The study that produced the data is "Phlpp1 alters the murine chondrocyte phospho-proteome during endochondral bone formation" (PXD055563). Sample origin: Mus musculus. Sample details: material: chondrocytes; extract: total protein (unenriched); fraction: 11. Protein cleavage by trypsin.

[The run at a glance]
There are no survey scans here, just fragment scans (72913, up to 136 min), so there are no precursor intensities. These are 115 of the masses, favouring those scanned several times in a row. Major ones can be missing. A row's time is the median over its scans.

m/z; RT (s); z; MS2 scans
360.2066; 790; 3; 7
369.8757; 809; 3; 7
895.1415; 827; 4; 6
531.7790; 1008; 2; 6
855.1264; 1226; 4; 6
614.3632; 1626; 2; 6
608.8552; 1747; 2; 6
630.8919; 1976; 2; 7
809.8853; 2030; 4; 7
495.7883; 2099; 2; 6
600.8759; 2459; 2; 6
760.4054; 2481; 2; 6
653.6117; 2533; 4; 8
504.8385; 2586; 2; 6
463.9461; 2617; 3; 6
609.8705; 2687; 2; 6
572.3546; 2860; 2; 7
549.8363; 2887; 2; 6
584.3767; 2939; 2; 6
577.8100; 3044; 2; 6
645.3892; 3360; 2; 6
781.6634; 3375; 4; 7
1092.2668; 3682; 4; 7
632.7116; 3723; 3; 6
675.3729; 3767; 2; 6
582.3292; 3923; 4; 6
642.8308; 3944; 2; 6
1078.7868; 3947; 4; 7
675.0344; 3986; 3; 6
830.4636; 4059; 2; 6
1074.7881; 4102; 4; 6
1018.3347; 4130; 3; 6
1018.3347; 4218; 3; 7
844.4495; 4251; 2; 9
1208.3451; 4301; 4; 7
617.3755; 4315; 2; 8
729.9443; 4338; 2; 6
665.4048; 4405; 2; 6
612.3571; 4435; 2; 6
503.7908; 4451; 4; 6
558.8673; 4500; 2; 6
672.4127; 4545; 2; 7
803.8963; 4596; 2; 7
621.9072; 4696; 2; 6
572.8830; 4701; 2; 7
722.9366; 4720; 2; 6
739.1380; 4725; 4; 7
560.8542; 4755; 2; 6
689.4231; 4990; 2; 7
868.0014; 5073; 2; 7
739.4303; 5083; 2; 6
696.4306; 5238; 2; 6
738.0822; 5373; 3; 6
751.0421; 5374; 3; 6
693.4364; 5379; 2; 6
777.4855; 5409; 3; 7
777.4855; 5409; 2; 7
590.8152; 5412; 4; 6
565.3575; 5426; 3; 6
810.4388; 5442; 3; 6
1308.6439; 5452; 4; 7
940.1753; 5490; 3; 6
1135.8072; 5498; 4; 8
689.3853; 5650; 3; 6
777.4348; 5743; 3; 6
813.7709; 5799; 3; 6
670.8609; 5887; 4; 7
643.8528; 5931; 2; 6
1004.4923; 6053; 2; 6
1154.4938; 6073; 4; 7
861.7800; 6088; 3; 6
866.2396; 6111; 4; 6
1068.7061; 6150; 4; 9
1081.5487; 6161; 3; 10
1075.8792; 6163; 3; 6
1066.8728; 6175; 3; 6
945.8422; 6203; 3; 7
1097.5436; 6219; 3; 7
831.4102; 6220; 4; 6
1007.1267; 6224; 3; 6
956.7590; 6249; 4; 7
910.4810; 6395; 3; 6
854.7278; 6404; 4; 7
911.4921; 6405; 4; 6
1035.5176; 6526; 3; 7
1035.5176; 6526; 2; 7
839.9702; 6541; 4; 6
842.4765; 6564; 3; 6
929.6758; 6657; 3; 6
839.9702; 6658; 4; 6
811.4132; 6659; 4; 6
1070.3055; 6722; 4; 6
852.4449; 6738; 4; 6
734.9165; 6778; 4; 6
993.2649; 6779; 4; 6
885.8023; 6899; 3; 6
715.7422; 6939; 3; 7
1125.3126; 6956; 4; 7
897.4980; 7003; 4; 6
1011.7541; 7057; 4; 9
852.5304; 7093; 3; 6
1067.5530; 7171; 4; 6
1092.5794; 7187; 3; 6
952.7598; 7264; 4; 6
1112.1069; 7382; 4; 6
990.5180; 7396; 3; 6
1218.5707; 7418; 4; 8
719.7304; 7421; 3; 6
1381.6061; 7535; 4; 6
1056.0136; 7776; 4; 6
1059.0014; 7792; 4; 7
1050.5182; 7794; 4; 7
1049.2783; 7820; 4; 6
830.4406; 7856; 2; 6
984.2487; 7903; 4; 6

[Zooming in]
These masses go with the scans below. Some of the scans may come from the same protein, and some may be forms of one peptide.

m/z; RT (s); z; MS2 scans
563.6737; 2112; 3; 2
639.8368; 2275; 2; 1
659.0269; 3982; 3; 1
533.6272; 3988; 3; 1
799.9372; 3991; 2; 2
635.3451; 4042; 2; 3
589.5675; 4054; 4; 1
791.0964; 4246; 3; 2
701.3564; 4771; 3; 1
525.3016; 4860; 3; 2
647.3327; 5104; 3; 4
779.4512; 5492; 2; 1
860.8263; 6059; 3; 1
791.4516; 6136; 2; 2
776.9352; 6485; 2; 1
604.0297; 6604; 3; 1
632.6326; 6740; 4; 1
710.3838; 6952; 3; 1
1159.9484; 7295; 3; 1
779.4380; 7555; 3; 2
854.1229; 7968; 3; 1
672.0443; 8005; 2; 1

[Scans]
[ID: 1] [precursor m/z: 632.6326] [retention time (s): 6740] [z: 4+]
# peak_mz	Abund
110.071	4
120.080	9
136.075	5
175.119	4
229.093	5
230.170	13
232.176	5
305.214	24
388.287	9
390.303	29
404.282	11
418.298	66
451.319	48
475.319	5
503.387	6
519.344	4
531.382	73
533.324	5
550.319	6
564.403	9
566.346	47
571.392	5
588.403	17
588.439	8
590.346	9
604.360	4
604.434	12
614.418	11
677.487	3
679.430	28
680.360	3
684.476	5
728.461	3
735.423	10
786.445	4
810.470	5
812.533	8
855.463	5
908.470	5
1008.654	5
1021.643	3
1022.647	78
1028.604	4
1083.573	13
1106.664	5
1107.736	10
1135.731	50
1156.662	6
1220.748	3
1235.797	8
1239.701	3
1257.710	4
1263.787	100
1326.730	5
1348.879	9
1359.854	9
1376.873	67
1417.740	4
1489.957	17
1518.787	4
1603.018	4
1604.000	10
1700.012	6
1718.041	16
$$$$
Best match: (tmtpro)-VADK(tmtpro)IQLINNMLDK(tmtpro), probability 99%
Source protein: Phosphoglycerate kinase 1 (Pgk1, P09411)
Labelled peaks: 451.319 y1 | 566.346 y2 | 679.430 y3 | 810.470 y4 | 404.282 b1 | 475.319 b2 | 590.346 b3 | 1022.647 b4 | 1135.731 b5 | 1263.787 b6 | 1376.873 b7 | 1489.957 b8 | 1604.000 b9 | 1718.041 b10 | 1359.854 b7-NH3 | 1107.736 a5 | 1235.797 a6 | 1348.879 a7 | 229.093 internal NN | 305.214 cleaved tag

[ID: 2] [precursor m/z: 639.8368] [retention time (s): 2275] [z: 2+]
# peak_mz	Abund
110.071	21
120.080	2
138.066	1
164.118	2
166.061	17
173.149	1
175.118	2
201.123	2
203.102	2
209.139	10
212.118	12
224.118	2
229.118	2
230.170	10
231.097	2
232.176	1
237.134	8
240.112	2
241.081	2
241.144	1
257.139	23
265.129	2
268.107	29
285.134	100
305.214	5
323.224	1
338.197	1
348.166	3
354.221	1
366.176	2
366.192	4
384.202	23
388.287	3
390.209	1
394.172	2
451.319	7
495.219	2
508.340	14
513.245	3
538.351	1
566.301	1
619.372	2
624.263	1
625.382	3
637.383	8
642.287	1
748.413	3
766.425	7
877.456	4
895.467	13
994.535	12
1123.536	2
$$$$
Best match: FHVEEEGK(tmtpro), probability 99%
Source protein: Phosphoglycerate kinase 1 (Pgk1, P09411) (or a close relative)
Labelled peaks: 451.319 y1 | 508.340 y2 | 637.383 y3 | 766.425 y4 | 895.467 y5 | 994.535 y6 | 566.301 y7++ | 285.134 b2 | 384.202 b3 | 513.245 b4 | 642.287 b5 | 619.372 y3-H2O | 748.413 y4-H2O | 877.456 y5-H2O | 366.192 b3-H2O | 257.139 a2 | 201.123 internal VE-CO | 209.139 internal HV-CO | 229.118 internal VE | 237.134 internal HV | 348.166 internal HVE-H2O | 366.176 internal HVE | 495.219 internal HVEE | 110.071 immonium H | 120.080 immonium F | 305.214 cleaved tag

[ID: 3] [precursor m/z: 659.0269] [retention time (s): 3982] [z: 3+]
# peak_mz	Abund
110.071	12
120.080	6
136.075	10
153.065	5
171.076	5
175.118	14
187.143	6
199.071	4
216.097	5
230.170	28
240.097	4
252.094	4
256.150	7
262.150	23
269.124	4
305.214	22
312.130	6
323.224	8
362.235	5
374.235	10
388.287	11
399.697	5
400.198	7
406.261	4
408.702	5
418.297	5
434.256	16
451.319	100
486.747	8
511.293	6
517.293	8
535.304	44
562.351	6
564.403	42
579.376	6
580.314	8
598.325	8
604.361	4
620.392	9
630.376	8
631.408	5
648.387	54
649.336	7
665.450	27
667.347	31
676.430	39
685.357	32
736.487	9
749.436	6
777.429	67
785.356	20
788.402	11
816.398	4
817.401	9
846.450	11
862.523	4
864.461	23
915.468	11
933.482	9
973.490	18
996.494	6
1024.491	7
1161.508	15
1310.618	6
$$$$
Best match: (tmtpro)-ETLESC(cam)TNATLK(tmtpro), probability 99%
Source protein: Isoform 2 of Cationic amino acid transporter 2 (Slc7a2, P18581-2) (or a close relative)
Labelled peaks: 451.319 y1 | 564.403 y2 | 665.450 y3 | 736.487 y4 | 434.256 b1 | 535.304 b2 | 648.387 b3 | 777.429 b4 | 864.461 b5 | 1024.491 b6 | 1310.618 b9 | 517.293 b2-H2O | 630.376 b3-H2O | 846.450 b5-H2O | 406.261 a1 | 620.392 a3 | 749.436 a4 | 996.494 a6 | 216.097 internal TN | 305.214 cleaved tag

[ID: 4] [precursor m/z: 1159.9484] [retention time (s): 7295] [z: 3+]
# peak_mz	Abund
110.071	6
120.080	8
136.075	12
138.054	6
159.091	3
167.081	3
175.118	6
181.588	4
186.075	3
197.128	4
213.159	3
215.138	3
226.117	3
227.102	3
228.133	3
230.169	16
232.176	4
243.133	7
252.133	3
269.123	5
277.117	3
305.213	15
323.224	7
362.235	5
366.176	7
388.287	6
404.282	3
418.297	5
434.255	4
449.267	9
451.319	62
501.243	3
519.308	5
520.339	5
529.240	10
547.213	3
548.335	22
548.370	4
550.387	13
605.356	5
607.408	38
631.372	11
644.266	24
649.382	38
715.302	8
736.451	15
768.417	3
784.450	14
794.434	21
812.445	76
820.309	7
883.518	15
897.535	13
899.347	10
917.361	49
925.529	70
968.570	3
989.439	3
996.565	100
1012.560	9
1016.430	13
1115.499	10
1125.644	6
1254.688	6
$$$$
Best match: (tmtpro)-GSVTYIAPPGNYDASDVVLELEFEGVK(tmtpro), probability 99%
Source protein: V-type proton ATPase catalytic subunit A (Atp6v1a, P50516)
Labelled peaks: 451.319 y1 | 550.387 y2 | 607.408 y3 | 736.451 y4 | 883.518 y5 | 1012.560 y6 | 1125.644 y7 | 1254.688 y8 | 362.235 b1 | 449.267 b2 | 548.335 b3 | 649.382 b4 | 812.445 b5 | 925.529 b6 | 996.565 b7 | 631.372 b4-H2O | 794.434 b5-H2O | 520.339 a3 | 784.450 a5 | 897.535 a6 | 968.570 a7 | 213.159 internal VL | 215.138 internal LE-CO | 243.133 internal LE | 252.133 internal PPG | 269.123 internal PGN | 277.117 internal EF | 366.176 internal PPGN | 529.240 internal PPGNY | 547.213 internal PGNYD | 644.266 internal PPGNYD | 120.080 immonium F | 136.075 immonium Y | 305.213 cleaved tag

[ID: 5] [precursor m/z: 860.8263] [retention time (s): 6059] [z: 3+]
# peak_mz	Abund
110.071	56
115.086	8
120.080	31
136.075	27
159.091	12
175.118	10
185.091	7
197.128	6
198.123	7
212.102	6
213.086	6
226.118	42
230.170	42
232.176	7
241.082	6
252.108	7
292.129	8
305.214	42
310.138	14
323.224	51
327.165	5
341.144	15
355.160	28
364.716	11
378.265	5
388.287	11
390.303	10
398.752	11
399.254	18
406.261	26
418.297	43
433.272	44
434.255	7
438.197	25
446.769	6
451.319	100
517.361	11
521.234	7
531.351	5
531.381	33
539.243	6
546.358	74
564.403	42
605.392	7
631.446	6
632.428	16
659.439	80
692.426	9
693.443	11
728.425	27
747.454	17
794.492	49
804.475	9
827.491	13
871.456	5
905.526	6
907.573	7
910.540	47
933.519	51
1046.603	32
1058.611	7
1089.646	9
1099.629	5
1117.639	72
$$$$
Best match: (tmtpro)-IITN(deam)GELAPQETTITEIK(tmtpro), probability 99%
Source protein: Adenylate kinase isoenzyme 5 (Ak5, Q920P5)
Labelled peaks: 451.319 y1 | 564.403 y2 | 693.443 y3 | 794.492 y4 | 907.573 y5 | 418.297 b1 | 531.381 b2 | 632.428 b3 | 747.454 b4 | 804.475 b5 | 933.519 b6 | 1046.603 b7 | 1117.639 b8 | 1099.629 b8-H2O | 390.303 a1 | 905.526 a6 | 1089.646 a8 | 355.160 internal PQE | 305.214 cleaved tag

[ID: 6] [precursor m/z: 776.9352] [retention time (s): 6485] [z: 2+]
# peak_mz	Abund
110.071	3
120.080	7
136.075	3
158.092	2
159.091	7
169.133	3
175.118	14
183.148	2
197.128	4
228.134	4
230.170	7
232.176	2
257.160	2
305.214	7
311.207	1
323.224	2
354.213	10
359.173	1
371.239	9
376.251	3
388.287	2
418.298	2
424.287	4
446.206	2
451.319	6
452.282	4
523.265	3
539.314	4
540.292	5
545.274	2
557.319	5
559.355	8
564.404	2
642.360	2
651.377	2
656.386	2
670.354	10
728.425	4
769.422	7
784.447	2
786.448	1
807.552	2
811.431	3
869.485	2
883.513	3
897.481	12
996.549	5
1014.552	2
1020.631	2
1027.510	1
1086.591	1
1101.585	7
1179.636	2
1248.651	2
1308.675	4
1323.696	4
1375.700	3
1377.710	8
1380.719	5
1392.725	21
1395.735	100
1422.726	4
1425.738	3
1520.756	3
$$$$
Best match: (tmtpro)-FSMVQVWPVR, probability 99%
Source protein: V-type proton ATPase catalytic subunit A (Atp6v1a, P50516)
Labelled peaks: 175.118 y1 | 371.239 y3 | 557.319 y4 | 656.386 y5 | 784.447 y6 | 883.513 y7 | 1014.552 y8 | 1101.585 y9 | 452.282 b1 | 539.314 b2 | 670.354 b3 | 769.422 b4 | 897.481 b5 | 996.549 b6 | 158.092 y1-NH3 | 257.160 y2-NH3 | 354.213 y3-NH3 | 540.292 y4-NH3 | 424.287 a1 | 642.360 a3 | 869.485 a5 | 359.173 internal MVQ | 446.206 internal SMVQ | 120.080 immonium F | 159.091 immonium W | 305.214 cleaved tag

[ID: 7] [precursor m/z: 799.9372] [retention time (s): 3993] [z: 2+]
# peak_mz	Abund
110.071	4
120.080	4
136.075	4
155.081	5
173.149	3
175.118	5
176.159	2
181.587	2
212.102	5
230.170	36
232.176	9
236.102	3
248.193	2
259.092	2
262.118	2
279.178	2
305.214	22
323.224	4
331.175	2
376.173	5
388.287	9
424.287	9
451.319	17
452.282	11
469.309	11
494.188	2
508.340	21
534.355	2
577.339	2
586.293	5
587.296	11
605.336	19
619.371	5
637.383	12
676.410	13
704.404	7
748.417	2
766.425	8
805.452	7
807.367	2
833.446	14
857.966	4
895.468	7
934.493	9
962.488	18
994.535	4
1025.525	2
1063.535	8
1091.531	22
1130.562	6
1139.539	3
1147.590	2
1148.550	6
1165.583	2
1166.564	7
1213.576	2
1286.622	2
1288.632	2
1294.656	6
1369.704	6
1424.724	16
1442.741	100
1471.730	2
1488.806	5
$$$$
Relative to scan 2, this peptide measures about 320.20 Da heavier. Recurring here: that scan's y1, y2, y3, y4, y5 and y6. Shifted by that mass: scan 2's b2 to 605.336, b3 to 704.404, b4 to 833.446, b5 to 962.488.
Best match: (tmtpro)-FH(ox)VEEEGK(tmtpro), probability 90%
Source protein: Phosphoglycerate kinase 1 (Pgk1, P09411) (or a close relative)
Labelled peaks: 451.319 y1 | 508.340 y2 | 637.383 y3 | 766.425 y4 | 895.468 y5 | 994.535 y6 | 1147.590 y7 | 452.282 b1 | 605.336 b2 | 704.404 b3 | 833.446 b4 | 962.488 b5 | 1091.531 b6 | 1148.550 b7 | 619.371 y3-H2O | 748.417 y4-H2O | 424.287 a1 | 577.339 a2 | 676.410 a3 | 805.452 a4 | 934.493 a5 | 1063.535 a6 | 110.071 immonium H | 120.080 immonium F | 305.214 cleaved tag

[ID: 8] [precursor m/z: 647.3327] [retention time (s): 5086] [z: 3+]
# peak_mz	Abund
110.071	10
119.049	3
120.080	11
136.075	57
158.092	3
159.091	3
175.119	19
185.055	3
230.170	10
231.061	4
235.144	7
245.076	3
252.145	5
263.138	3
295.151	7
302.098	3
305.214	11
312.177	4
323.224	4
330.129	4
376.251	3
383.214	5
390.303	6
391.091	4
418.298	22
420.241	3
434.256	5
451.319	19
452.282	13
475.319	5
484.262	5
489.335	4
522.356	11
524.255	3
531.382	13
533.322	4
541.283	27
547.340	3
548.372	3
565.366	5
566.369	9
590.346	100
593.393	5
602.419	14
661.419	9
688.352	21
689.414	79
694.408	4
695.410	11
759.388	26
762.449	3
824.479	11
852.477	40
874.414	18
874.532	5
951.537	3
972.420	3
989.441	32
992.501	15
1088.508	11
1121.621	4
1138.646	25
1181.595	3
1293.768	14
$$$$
Best match: (tmtpro)-LGDVYVN(deam)DAFGTAHR, probability 99%
Source protein: Phosphoglycerate kinase 1 (Pgk1, P09411) (or a close relative)
Labelled peaks: 175.119 y1 | 312.177 y2 | 383.214 y3 | 484.262 y4 | 541.283 y5 | 688.352 y6 | 759.388 y7 | 874.414 y8 | 989.441 y9 | 1088.508 y10 | 418.298 b1 | 475.319 b2 | 590.346 b3 | 689.414 b4 | 852.477 b5 | 951.537 b6 | 1181.595 b8 | 158.092 y1-NH3 | 295.151 y2-NH3 | 524.255 y5-NH3 | 972.420 y9-NH3 | 390.303 a1 | 661.419 a4 | 824.479 a5 | 231.061 internal N(deam)D | 235.144 internal VY-CO | 263.138 internal VY | 302.098 internal N(deam)DA | 330.129 internal VN(deam)D | 110.071 immonium H | 120.080 immonium F | 136.075 immonium Y | 305.214 cleaved tag

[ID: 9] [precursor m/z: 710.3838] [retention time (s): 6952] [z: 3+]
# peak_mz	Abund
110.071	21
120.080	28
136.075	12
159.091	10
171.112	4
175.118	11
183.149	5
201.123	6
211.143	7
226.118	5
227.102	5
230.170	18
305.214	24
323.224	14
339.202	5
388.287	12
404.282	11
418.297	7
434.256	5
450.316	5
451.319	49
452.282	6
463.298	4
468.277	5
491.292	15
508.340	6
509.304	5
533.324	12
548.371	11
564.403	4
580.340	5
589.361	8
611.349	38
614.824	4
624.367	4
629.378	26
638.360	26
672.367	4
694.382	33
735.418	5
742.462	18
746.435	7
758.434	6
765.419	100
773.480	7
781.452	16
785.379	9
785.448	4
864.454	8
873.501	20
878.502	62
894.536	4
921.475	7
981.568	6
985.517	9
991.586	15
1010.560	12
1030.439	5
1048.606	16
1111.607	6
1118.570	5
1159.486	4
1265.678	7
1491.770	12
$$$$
Best match: (tmtpro)-WFPEGPTHMLPLLMR, probability 99%
Source protein: Proteasome activator complex subunit 4 (Psme4, Q5SSW2)
Labelled peaks: 175.118 y1 | 629.378 y5 | 742.462 y6 | 873.501 y7 | 1010.560 y8 | 1111.607 y9 | 1265.678 y11 | 1491.770 y13 | 491.292 b1 | 638.360 b2 | 735.418 b3 | 864.454 b4 | 921.475 b5 | 463.298 a1 | 110.071 immonium H | 120.080 immonium F | 159.091 immonium W | 305.214 cleaved tag

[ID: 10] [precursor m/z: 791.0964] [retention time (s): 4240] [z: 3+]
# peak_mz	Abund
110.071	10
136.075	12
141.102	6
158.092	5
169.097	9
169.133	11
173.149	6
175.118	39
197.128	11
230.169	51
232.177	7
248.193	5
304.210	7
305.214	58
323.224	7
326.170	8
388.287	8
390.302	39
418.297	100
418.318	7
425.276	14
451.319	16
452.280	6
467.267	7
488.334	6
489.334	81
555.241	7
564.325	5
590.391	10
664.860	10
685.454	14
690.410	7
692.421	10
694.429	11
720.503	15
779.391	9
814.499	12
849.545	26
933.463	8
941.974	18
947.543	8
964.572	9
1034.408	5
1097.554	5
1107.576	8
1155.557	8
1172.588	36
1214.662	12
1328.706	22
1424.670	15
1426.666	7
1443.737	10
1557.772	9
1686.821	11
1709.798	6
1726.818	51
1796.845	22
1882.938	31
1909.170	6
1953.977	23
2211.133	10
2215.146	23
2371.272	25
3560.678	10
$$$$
Best match: (tmtpro)-IAPVENDNSYDELK(tmtpro)R, probability 99%
Source protein: Proteasome activator complex subunit 4 (Psme4, Q5SSW2)
Labelled peaks: 175.118 y1 | 304.210 y2++ | 720.503 y3 | 849.545 y4 | 425.276 y4++ | 964.572 y5 | 564.325 y6++ | 1214.662 y7 | 1328.706 y8 | 664.860 y8++ | 1443.737 y9 | 1557.772 y10 | 779.391 y10++ | 1686.821 y11 | 1882.938 y13 | 941.974 y13++ | 1953.977 y14 | 418.297 b1 | 489.334 b2 | 685.454 b4 | 814.499 b5 | 158.092 y1-NH3 | 590.391 y2-NH3 | 947.543 y5-NH3 | 933.463 y13-NH3++ | 390.302 a1 | 2371.272 precursor | 141.102 internal AP-CO | 169.097 internal AP | 169.133 internal PV-CO | 197.128 internal PV | 326.170 internal PVE | 555.241 internal PVEND | 136.075 immonium Y | 305.214 cleaved tag

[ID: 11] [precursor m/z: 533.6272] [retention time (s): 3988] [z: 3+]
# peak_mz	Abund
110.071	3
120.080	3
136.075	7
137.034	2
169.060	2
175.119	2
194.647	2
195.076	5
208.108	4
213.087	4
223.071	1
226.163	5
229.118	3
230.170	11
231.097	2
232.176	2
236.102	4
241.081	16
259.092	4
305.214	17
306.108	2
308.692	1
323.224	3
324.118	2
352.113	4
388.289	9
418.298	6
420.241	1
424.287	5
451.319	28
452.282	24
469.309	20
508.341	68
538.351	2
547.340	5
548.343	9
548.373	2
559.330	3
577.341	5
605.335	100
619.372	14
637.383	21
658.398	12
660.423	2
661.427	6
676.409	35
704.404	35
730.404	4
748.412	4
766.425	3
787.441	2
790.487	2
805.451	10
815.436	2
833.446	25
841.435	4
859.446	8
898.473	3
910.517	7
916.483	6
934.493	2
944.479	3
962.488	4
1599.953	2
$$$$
Same neutral mass as scan 7, at another charge and at about the same time. The peaks in common include scan 7's b2, b3, b4, b5, y1, y2, y3 and y4.
Best match: (tmtpro)-FH(ox)VEEEGK(tmtpro), probability 90%
Source protein: Phosphoglycerate kinase 1 (Pgk1, P09411) (or a close relative)
Labelled peaks: 451.319 y1 | 226.163 y1++ | 508.341 y2 | 637.383 y3 | 766.425 y4 | 452.282 b1 | 605.335 b2 | 704.404 b3 | 833.446 b4 | 962.488 b5 | 619.372 y3-H2O | 748.412 y4-H2O | 815.436 b4-H2O | 944.479 b5-H2O | 424.287 a1 | 577.341 a2 | 676.409 a3 | 805.451 a4 | 934.493 a5 | 229.118 internal VE | 231.097 internal EE-CO | 241.081 internal EE-H2O | 259.092 internal EE | 110.071 immonium H | 120.080 immonium F | 305.214 cleaved tag

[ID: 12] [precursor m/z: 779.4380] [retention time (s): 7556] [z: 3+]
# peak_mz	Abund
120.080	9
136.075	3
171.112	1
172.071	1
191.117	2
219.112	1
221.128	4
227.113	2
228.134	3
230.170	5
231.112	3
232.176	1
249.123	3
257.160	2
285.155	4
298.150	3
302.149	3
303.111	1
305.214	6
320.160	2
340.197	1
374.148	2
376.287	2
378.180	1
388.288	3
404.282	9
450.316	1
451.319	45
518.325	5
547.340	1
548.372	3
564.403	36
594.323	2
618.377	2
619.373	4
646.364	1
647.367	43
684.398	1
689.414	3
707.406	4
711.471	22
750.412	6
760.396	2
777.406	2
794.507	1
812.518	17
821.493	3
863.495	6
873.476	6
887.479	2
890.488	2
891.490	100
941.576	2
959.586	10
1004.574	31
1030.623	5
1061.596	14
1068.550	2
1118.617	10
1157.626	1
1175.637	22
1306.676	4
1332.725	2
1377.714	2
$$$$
Best match: (tmtpro)-VNEMIIGGGMAFTFLK(tmtpro), probability 99%
Source protein: Phosphoglycerate kinase 1 (Pgk1, P09411)
Labelled peaks: 451.319 y1 | 564.403 y2 | 711.471 y3 | 812.518 y4 | 959.586 y5 | 1030.623 y6 | 1332.725 y10 | 404.282 b1 | 518.325 b2 | 647.367 b3 | 891.490 b5 | 1004.574 b6 | 1061.596 b7 | 1118.617 b8 | 1175.637 b9 | 1306.676 b10 | 1377.714 b11 | 794.507 y4-H2O | 941.576 y5-H2O | 760.396 b4-H2O | 873.476 b5-H2O | 1157.626 b9-H2O | 376.287 a1 | 619.373 a3 | 863.495 a5 | 171.112 internal IG | 172.071 internal GGG | 191.117 internal AF-CO | 219.112 internal AF | 221.128 internal FT-CO | 228.134 internal IGG | 231.112 internal FT-H2O | 249.123 internal FT | 285.155 internal IGGG | 302.149 internal AFT-H2O | 303.111 internal GGGM | 320.160 internal AFT | 120.080 immonium F | 305.214 cleaved tag

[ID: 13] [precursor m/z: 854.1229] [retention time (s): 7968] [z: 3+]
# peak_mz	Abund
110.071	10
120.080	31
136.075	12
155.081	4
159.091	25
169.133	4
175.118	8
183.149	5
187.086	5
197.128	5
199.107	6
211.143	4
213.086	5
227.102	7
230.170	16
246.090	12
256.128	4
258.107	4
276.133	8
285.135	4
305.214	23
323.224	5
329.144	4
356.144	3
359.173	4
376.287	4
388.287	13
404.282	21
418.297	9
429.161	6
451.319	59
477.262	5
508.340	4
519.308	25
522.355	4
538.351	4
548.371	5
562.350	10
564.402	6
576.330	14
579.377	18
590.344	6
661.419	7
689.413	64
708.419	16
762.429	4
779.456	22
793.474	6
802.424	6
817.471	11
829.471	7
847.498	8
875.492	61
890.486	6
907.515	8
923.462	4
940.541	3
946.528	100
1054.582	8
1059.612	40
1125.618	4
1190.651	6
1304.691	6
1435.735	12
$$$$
Best match: (tmtpro)-VN(deam)GIWALMNMAFQAEQK(tmtpro), probability 99%
Source protein: Armadillo repeat-containing protein 8 (Armc8, Q9DBR3)
Labelled peaks: 451.319 y1 | 579.377 y2 | 708.419 y3 | 779.456 y4 | 907.515 y5 | 1054.582 y6 | 1125.618 y7 | 404.282 b1 | 519.308 b2 | 576.330 b3 | 689.413 b4 | 875.492 b5 | 946.528 b6 | 1059.612 b7 | 1190.651 b8 | 1304.691 b9 | 1435.735 b10 | 562.350 y2-NH3 | 762.429 y4-NH3 | 890.486 y5-NH3 | 376.287 a1 | 661.419 a4 | 847.498 a5 | 246.090 internal MN | 258.107 internal EQ | 276.133 internal FQ | 329.144 internal QAE | 359.173 internal LMN | 120.080 immonium F | 159.091 immonium W | 305.214 cleaved tag

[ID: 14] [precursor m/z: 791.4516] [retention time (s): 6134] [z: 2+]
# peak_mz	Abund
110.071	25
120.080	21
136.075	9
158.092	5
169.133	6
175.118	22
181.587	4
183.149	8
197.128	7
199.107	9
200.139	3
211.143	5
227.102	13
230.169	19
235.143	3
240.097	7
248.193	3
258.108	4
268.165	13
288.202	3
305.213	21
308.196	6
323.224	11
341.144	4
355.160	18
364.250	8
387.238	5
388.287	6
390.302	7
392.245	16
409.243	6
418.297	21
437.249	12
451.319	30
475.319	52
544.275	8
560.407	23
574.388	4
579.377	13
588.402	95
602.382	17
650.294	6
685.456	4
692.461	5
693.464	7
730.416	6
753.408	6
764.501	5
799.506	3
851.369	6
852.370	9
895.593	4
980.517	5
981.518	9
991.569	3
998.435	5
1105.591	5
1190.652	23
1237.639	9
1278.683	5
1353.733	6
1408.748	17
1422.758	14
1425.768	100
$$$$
Best match: (tmtpro)-SPLPVAFEYVR, probability 90%
Source protein: Isoform 2 of Cationic amino acid transporter 2 (Slc7a2, P18581-2) (or a close relative)
Labelled peaks: 175.118 y1 | 437.249 y3 | 980.517 y8 | 1190.652 y10 | 392.245 b1 | 602.382 b3 | 158.092 y1-NH3 | 364.250 a1 | 574.388 a3 | 120.080 immonium F | 136.075 immonium Y | 305.213 cleaved tag
Probable second peptide in the scan: (tmtpro)-LGLPPLTPEQQEALQK(tmtpro) (3+, m/z 790.80): 451.319 y1 | 475.319 b2 | 579.377 y2 | 588.402 b3 | 685.456 b4 | 692.461 y3 | 895.593 b6

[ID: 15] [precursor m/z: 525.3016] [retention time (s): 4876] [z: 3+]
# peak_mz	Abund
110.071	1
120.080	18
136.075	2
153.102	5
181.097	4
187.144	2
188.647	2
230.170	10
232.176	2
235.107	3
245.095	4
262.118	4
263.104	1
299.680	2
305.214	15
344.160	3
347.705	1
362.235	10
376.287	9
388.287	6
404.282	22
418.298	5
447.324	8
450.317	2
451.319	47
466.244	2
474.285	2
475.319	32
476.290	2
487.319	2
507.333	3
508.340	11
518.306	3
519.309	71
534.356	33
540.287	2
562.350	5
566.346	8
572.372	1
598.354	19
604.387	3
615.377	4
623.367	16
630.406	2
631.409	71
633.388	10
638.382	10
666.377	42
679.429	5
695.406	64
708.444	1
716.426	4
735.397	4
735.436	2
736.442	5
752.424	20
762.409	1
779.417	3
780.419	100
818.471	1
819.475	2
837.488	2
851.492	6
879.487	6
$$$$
Best match: (tmtpro)-VDFNVPM(ox)K(tmtpro), probability 99%
Source protein: Phosphoglycerate kinase 1 (Pgk1, P09411) (or a close relative)
Labelled peaks: 451.319 y1 | 598.354 y2 | 299.680 y2++ | 695.406 y3 | 404.282 b1 | 519.309 b2 | 666.377 b3 | 780.419 b4 | 879.487 b5 | 534.356 y2-CH4SO | 631.409 y3-CH4SO | 762.409 b4-H2O | 376.287 a1 | 638.382 a3 | 752.424 a4 | 851.492 a5 | 235.107 internal DF-CO | 245.095 internal PM(ox) | 262.118 internal FN | 263.104 internal DF | 120.080 immonium F | 305.214 cleaved tag

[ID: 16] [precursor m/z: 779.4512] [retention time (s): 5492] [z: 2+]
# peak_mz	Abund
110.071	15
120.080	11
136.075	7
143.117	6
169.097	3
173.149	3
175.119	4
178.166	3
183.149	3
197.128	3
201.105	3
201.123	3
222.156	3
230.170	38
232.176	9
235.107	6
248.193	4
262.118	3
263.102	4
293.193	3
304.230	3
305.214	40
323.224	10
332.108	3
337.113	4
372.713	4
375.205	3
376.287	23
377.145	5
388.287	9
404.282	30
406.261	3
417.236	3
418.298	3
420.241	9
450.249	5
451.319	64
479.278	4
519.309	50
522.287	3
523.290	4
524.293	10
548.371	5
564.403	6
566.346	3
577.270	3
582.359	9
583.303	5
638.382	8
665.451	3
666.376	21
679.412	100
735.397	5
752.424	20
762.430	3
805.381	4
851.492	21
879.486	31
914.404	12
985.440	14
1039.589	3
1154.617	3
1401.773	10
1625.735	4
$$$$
Against scan 15, the neutral mass is about 16.00 Da lighter. Shared peaks include scan 15's b1, b2, b3, b5 and y1. Shifted by that mass: that scan's y2 to 582.359, y3 to 679.412.
Best match: (tmtpro)-VDFNVPMK(tmtpro), probability 99%
Source protein: Phosphoglycerate kinase 1 (Pgk1, P09411) (or a close relative)
Labelled peaks: 451.319 y1 | 582.359 y2 | 679.412 y3 | 1039.589 y6 | 1154.617 y7 | 404.282 b1 | 519.309 b2 | 666.376 b3 | 879.486 b5 | 376.287 a1 | 638.382 a3 | 851.492 a5 | 197.128 internal VP | 235.107 internal DF-CO | 262.118 internal FN | 263.102 internal DF | 377.145 internal DFN | 120.080 immonium F | 305.214 cleaved tag

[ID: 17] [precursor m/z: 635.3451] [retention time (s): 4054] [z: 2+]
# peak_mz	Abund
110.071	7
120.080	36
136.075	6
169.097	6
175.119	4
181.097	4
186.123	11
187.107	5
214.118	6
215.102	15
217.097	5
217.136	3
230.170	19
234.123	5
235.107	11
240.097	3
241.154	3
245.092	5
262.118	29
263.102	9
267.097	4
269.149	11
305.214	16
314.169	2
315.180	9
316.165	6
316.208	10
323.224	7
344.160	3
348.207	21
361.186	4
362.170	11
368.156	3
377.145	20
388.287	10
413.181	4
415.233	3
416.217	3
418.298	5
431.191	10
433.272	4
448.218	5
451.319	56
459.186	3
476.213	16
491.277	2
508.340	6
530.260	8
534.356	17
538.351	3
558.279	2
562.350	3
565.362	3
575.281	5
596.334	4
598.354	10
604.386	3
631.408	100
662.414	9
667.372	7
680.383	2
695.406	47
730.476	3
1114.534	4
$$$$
Against scan 15, the neutral mass is about 304.21 Da lighter. Recurring here: scan 15's y1, y2 and y3. Moved by the same mass: scan 15's b2 to 215.102, b3 to 362.170, b4 to 476.213, b5 to 575.281.
Best match: VDFNVPM(ox)K(tmtpro), probability 98%
Source protein: Phosphoglycerate kinase 1 (Pgk1, P09411) (or a close relative)
Labelled peaks: 451.319 y1 | 598.354 y2 | 695.406 y3 | 215.102 b2 | 362.170 b3 | 476.213 b4 | 575.281 b5 | 534.356 y2-CH4SO | 631.408 y3-CH4SO | 730.476 y4-CH4SO | 344.160 b3-H2O | 459.186 b4-NH3 | 187.107 a2 | 448.218 a4 | 361.186 internal FNV | 377.145 internal DFN | 120.080 immonium F | 305.214 cleaved tag

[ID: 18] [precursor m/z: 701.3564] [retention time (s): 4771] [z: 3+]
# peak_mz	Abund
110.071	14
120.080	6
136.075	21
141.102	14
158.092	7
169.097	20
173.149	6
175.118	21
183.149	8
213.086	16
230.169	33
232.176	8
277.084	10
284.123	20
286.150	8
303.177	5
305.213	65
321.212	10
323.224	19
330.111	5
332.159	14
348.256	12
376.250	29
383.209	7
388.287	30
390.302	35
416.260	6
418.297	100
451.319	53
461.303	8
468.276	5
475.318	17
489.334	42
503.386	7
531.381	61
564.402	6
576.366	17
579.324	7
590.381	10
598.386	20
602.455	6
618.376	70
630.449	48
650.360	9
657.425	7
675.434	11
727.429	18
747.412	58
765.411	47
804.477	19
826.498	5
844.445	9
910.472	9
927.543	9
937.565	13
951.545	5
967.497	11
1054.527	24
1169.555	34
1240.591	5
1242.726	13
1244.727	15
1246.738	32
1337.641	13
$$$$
Best match: (tmtpro)-LAEM(ox)PADSGYPAYLGAR, probability 99%
Source protein: V-type proton ATPase catalytic subunit A (Atp6v1a, P50516)
Labelled peaks: 175.118 y1 | 303.177 y3 | 416.260 y4 | 579.324 y5 | 650.360 y6 | 747.412 y7 | 910.472 y8 | 967.497 y9 | 1054.527 y10 | 1169.555 y11 | 1240.591 y12 | 1337.641 y13 | 418.297 b1 | 489.334 b2 | 618.376 b3 | 765.411 b4 | 158.092 y1-NH3 | 286.150 y3-NH3 | 844.445 b5-H2O | 390.302 a1 | 590.381 a3 | 141.102 internal PA-CO | 169.097 internal PA | 277.084 internal EM(ox) | 284.123 internal PAD | 332.159 internal YPA | 136.075 immonium Y | 305.213 cleaved tag

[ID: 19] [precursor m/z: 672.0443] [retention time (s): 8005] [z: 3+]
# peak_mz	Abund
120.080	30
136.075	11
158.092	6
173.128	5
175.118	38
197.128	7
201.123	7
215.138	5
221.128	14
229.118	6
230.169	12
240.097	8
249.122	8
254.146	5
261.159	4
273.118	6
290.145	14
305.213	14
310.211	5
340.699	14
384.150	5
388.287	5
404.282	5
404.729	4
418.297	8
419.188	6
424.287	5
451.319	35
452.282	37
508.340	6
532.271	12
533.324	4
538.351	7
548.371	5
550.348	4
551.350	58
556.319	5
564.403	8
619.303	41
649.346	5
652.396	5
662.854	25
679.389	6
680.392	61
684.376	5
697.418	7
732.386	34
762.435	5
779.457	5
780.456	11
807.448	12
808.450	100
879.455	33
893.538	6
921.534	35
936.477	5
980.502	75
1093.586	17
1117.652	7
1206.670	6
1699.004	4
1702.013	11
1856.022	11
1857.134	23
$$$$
Best match: (tmtpro)-FVEQLITFLSLEDR, probability 99%
Source protein: Proteasome activator complex subunit 4 (Psme4, Q5SSW2)
Labelled peaks: 175.118 y1 | 290.145 y2 | 419.188 y3 | 532.271 y4 | 619.303 y5 | 732.386 y6 | 879.455 y7 | 980.502 y8 | 1093.586 y9 | 1206.670 y10 | 452.282 b1 | 551.350 b2 | 680.392 b3 | 808.450 b4 | 921.534 b5 | 158.092 y1-NH3 | 273.118 y2-NH3 | 1117.652 b7-H2O | 424.287 a1 | 652.396 a3 | 780.456 a4 | 893.538 a5 | 173.128 internal LS-CO | 197.128 internal IT-H2O | 201.123 internal LS | 215.138 internal IT | 221.128 internal TF-CO | 229.118 internal VE | 249.122 internal TF | 261.159 internal FL | 120.080 immonium F | 305.213 cleaved tag

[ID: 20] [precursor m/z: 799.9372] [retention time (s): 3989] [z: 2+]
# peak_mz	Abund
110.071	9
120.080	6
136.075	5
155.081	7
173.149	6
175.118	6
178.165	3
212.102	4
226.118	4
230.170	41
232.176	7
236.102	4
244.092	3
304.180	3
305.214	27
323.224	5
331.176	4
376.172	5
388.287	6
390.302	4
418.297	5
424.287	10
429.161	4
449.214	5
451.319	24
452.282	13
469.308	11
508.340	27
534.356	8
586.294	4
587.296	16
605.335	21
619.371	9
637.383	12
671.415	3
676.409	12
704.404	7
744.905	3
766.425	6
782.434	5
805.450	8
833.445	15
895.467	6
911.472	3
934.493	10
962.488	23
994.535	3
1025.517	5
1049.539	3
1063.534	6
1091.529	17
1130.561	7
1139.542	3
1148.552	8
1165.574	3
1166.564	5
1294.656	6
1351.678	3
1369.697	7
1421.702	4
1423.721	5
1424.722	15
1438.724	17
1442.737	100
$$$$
The same precursor as scan 7 and at about the same time. The peaks in common include scan 7's b6, b7, y1, y2, y3, y4, y5 and y6.
Best match: (tmtpro)-FH(ox)VEEEGK(tmtpro), probability 90%
Source protein: Phosphoglycerate kinase 1 (Pgk1, P09411) (or a close relative)
Labelled peaks: 451.319 y1 | 508.340 y2 | 637.383 y3 | 766.425 y4 | 895.467 y5 | 994.535 y6 | 452.282 b1 | 605.335 b2 | 704.404 b3 | 833.445 b4 | 962.488 b5 | 1091.529 b6 | 1148.552 b7 | 619.371 y3-H2O | 424.287 a1 | 676.409 a3 | 805.450 a4 | 934.493 a5 | 1063.534 a6 | 110.071 immonium H | 120.080 immonium F | 305.214 cleaved tag

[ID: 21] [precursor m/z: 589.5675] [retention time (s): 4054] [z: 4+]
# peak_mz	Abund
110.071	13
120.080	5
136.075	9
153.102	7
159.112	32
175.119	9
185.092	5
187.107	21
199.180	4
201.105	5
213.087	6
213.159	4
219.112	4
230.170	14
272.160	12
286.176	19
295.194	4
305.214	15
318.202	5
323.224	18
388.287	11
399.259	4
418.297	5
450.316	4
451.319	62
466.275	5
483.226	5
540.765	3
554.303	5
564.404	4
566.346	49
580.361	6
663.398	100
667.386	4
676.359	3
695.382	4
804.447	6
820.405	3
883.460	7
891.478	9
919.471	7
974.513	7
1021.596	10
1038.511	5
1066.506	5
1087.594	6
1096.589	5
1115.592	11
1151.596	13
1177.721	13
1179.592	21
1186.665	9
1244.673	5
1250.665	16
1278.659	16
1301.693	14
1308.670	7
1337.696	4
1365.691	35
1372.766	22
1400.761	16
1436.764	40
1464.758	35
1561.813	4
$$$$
Best match: SVVLM(ox)SHLGRPDGVPMPDK(tmtpro), probability 70%; or SVVLMSH(ox)LGRPDGVPMPDK(tmtpro), probability 25%
Source protein: Phosphoglycerate kinase 1 (Pgk1, P09411)
Labelled peaks (first sequence): 451.319 y1 | 566.346 y2 | 663.398 y3 | 187.107 b2 | 286.176 b3 | 399.259 b4 | 1096.589 b10 | 1308.670 b12 | 1365.691 b13 | 1464.758 b14 | 1561.813 b15 | 1244.673 b12-CH4SO | 1301.693 b13-CH4SO | 1400.761 b14-CH4SO | 159.112 a2 | 1337.696 a13 | 1436.764 a14 | 185.092 internal PD-CO | 213.087 internal PD | 213.159 internal VL | 110.071 immonium H | 305.214 cleaved tag

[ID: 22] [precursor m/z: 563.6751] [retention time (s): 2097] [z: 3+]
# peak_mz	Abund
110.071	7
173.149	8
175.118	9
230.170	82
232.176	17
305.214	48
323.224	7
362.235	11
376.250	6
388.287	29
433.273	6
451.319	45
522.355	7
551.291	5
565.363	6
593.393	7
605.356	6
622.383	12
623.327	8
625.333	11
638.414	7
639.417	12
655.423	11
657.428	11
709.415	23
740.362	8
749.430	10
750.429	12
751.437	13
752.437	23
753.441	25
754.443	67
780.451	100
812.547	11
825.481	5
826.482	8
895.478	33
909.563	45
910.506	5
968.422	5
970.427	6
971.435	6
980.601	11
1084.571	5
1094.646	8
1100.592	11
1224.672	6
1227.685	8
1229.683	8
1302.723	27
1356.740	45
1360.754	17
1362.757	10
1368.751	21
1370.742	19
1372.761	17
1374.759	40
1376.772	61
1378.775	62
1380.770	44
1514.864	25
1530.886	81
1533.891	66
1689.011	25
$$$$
Best match: (tmtpro)-GK(tmtpro)DASGNK(tmtpro), probability 99%
Source protein: Phosphoglycerate kinase 1 (Pgk1, P09411)
Labelled peaks: 451.319 y1 | 565.363 y2 | 622.383 y3 | 709.415 y4 | 780.451 y5 | 895.478 y6 | 362.235 b1 | 909.563 b3 | 980.601 b4 | 605.356 y3-NH3 | 1689.011 precursor | 305.214 cleaved tag

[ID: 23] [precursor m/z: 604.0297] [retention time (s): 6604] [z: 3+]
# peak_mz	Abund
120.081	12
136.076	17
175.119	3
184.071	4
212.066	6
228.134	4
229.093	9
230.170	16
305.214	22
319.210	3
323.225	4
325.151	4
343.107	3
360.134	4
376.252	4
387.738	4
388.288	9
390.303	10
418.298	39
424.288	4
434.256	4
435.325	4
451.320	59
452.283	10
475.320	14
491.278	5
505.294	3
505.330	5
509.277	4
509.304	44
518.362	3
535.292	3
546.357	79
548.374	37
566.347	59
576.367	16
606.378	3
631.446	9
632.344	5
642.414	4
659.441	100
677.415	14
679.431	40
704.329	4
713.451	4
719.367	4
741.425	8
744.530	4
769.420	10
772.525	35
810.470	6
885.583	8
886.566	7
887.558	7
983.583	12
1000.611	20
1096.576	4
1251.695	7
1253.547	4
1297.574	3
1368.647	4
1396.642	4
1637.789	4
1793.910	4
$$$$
Relative to scan 1, the neutral mass is about 717.43 Da lighter. The peaks in common include scan 1's y1, y2, y3 and y4. Moved by the same mass: scan 1's b5 to 418.298 (b1 here), b6 to 546.357 (b2 here), b7 to 659.441 (b3 here), b8 to 772.525 (b4 here), b9 to 886.566 (b5 here).
Best match: (tmtpro)-IQLINNMLDK(tmtpro), probability 99%
Source protein: Phosphoglycerate kinase 1 (Pgk1, P09411)
Labelled peaks: 451.320 y1 | 566.347 y2 | 679.431 y3 | 810.470 y4 | 418.298 b1 | 546.357 b2 | 659.441 b3 | 772.525 b4 | 886.566 b5 | 1000.611 b6 | 642.414 b3-NH3 | 983.583 b6-NH3 | 390.303 a1 | 518.362 a2 | 631.446 a3 | 744.530 a4 | 228.134 internal IN | 229.093 internal NN | 360.134 internal NNM | 305.214 cleaved tag

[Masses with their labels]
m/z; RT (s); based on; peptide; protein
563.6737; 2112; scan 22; (tmtpro)-GK(tmtpro)DASGNK(tmtpro); Pgk1
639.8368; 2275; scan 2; FHVEEEGK(tmtpro); Pgk1 (or a close relative)
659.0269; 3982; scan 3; (tmtpro)-ETLESC(cam)TNATLK(tmtpro); Slc7a2 (or a close relative)
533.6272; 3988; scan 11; (tmtpro)-FH(ox)VEEEGK(tmtpro); Pgk1 (or a close relative)
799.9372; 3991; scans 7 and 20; (tmtpro)-FH(ox)VEEEGK(tmtpro); Pgk1 (or a close relative)
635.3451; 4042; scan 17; VDFNVPM(ox)K(tmtpro); Pgk1 (or a close relative)
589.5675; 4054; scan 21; SVVLM(ox)SHLGRPDGVPMPDK(tmtpro) (site uncertain); Pgk1
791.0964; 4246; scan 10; (tmtpro)-IAPVENDNSYDELK(tmtpro)R; Psme4
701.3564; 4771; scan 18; (tmtpro)-LAEM(ox)PADSGYPAYLGAR; Atp6v1a
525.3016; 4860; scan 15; (tmtpro)-VDFNVPM(ox)K(tmtpro); Pgk1 (or a close relative)
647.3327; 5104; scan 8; (tmtpro)-LGDVYVN(deam)DAFGTAHR; Pgk1 (or a close relative)
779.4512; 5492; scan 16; (tmtpro)-VDFNVPMK(tmtpro); Pgk1 (or a close relative)
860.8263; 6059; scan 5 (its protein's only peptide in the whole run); (tmtpro)-IITN(deam)GELAPQETTITEIK(tmtpro); Ak5 (rests on one peptide)
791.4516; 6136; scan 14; (tmtpro)-SPLPVAFEYVR; Slc7a2 (or a close relative)
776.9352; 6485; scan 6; (tmtpro)-FSMVQVWPVR; Atp6v1a
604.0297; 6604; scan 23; (tmtpro)-IQLINNMLDK(tmtpro); Pgk1
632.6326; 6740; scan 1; (tmtpro)-VADK(tmtpro)IQLINNMLDK(tmtpro); Pgk1
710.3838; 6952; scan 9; (tmtpro)-WFPEGPTHMLPLLMR; Psme4
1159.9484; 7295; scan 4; (tmtpro)-GSVTYIAPPGNYDASDVVLELEFEGVK(tmtpro); Atp6v1a
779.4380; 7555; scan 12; (tmtpro)-VNEMIIGGGMAFTFLK(tmtpro); Pgk1
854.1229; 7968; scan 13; (tmtpro)-VN(deam)GIWALMNMAFQAEQK(tmtpro); Armc8
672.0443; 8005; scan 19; (tmtpro)-FVEQLITFLSLEDR; Psme4

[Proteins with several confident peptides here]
- Scans 1, 2, 7, 8, 11, 12, 15, 16, 17, 20, 21, 22 and 23: 8 peptides of Phosphoglycerate kinase 1 (Pgk1, P09411). These scans cover residues 23-30, 57-75, 124-139, 157-171 and 217-246 of its 417 residues. 3 of the peptides could also come from a close relative.
- Scans 3 and 14: 2 peptides of Isoform 2 of Cationic amino acid transporter 2 (Slc7a2, P18581-2). These scans cover residues 323-333 and 450-461 of its 658 residues. Each could also come from a close relative.
- Scans 4, 6 and 18: 3 peptides of V-type proton ATPase catalytic subunit A (Atp6v1a, P50516). These scans cover residues 174-200, 203-212 and 365-381 of its 617 residues.
- Scans 9, 10 and 19: 3 peptides of Proteasome activator complex subunit 4 (Psme4, Q5SSW2). These scans cover residues 473-487, 1318-1331 and 1606-1620 of its 1843 residues.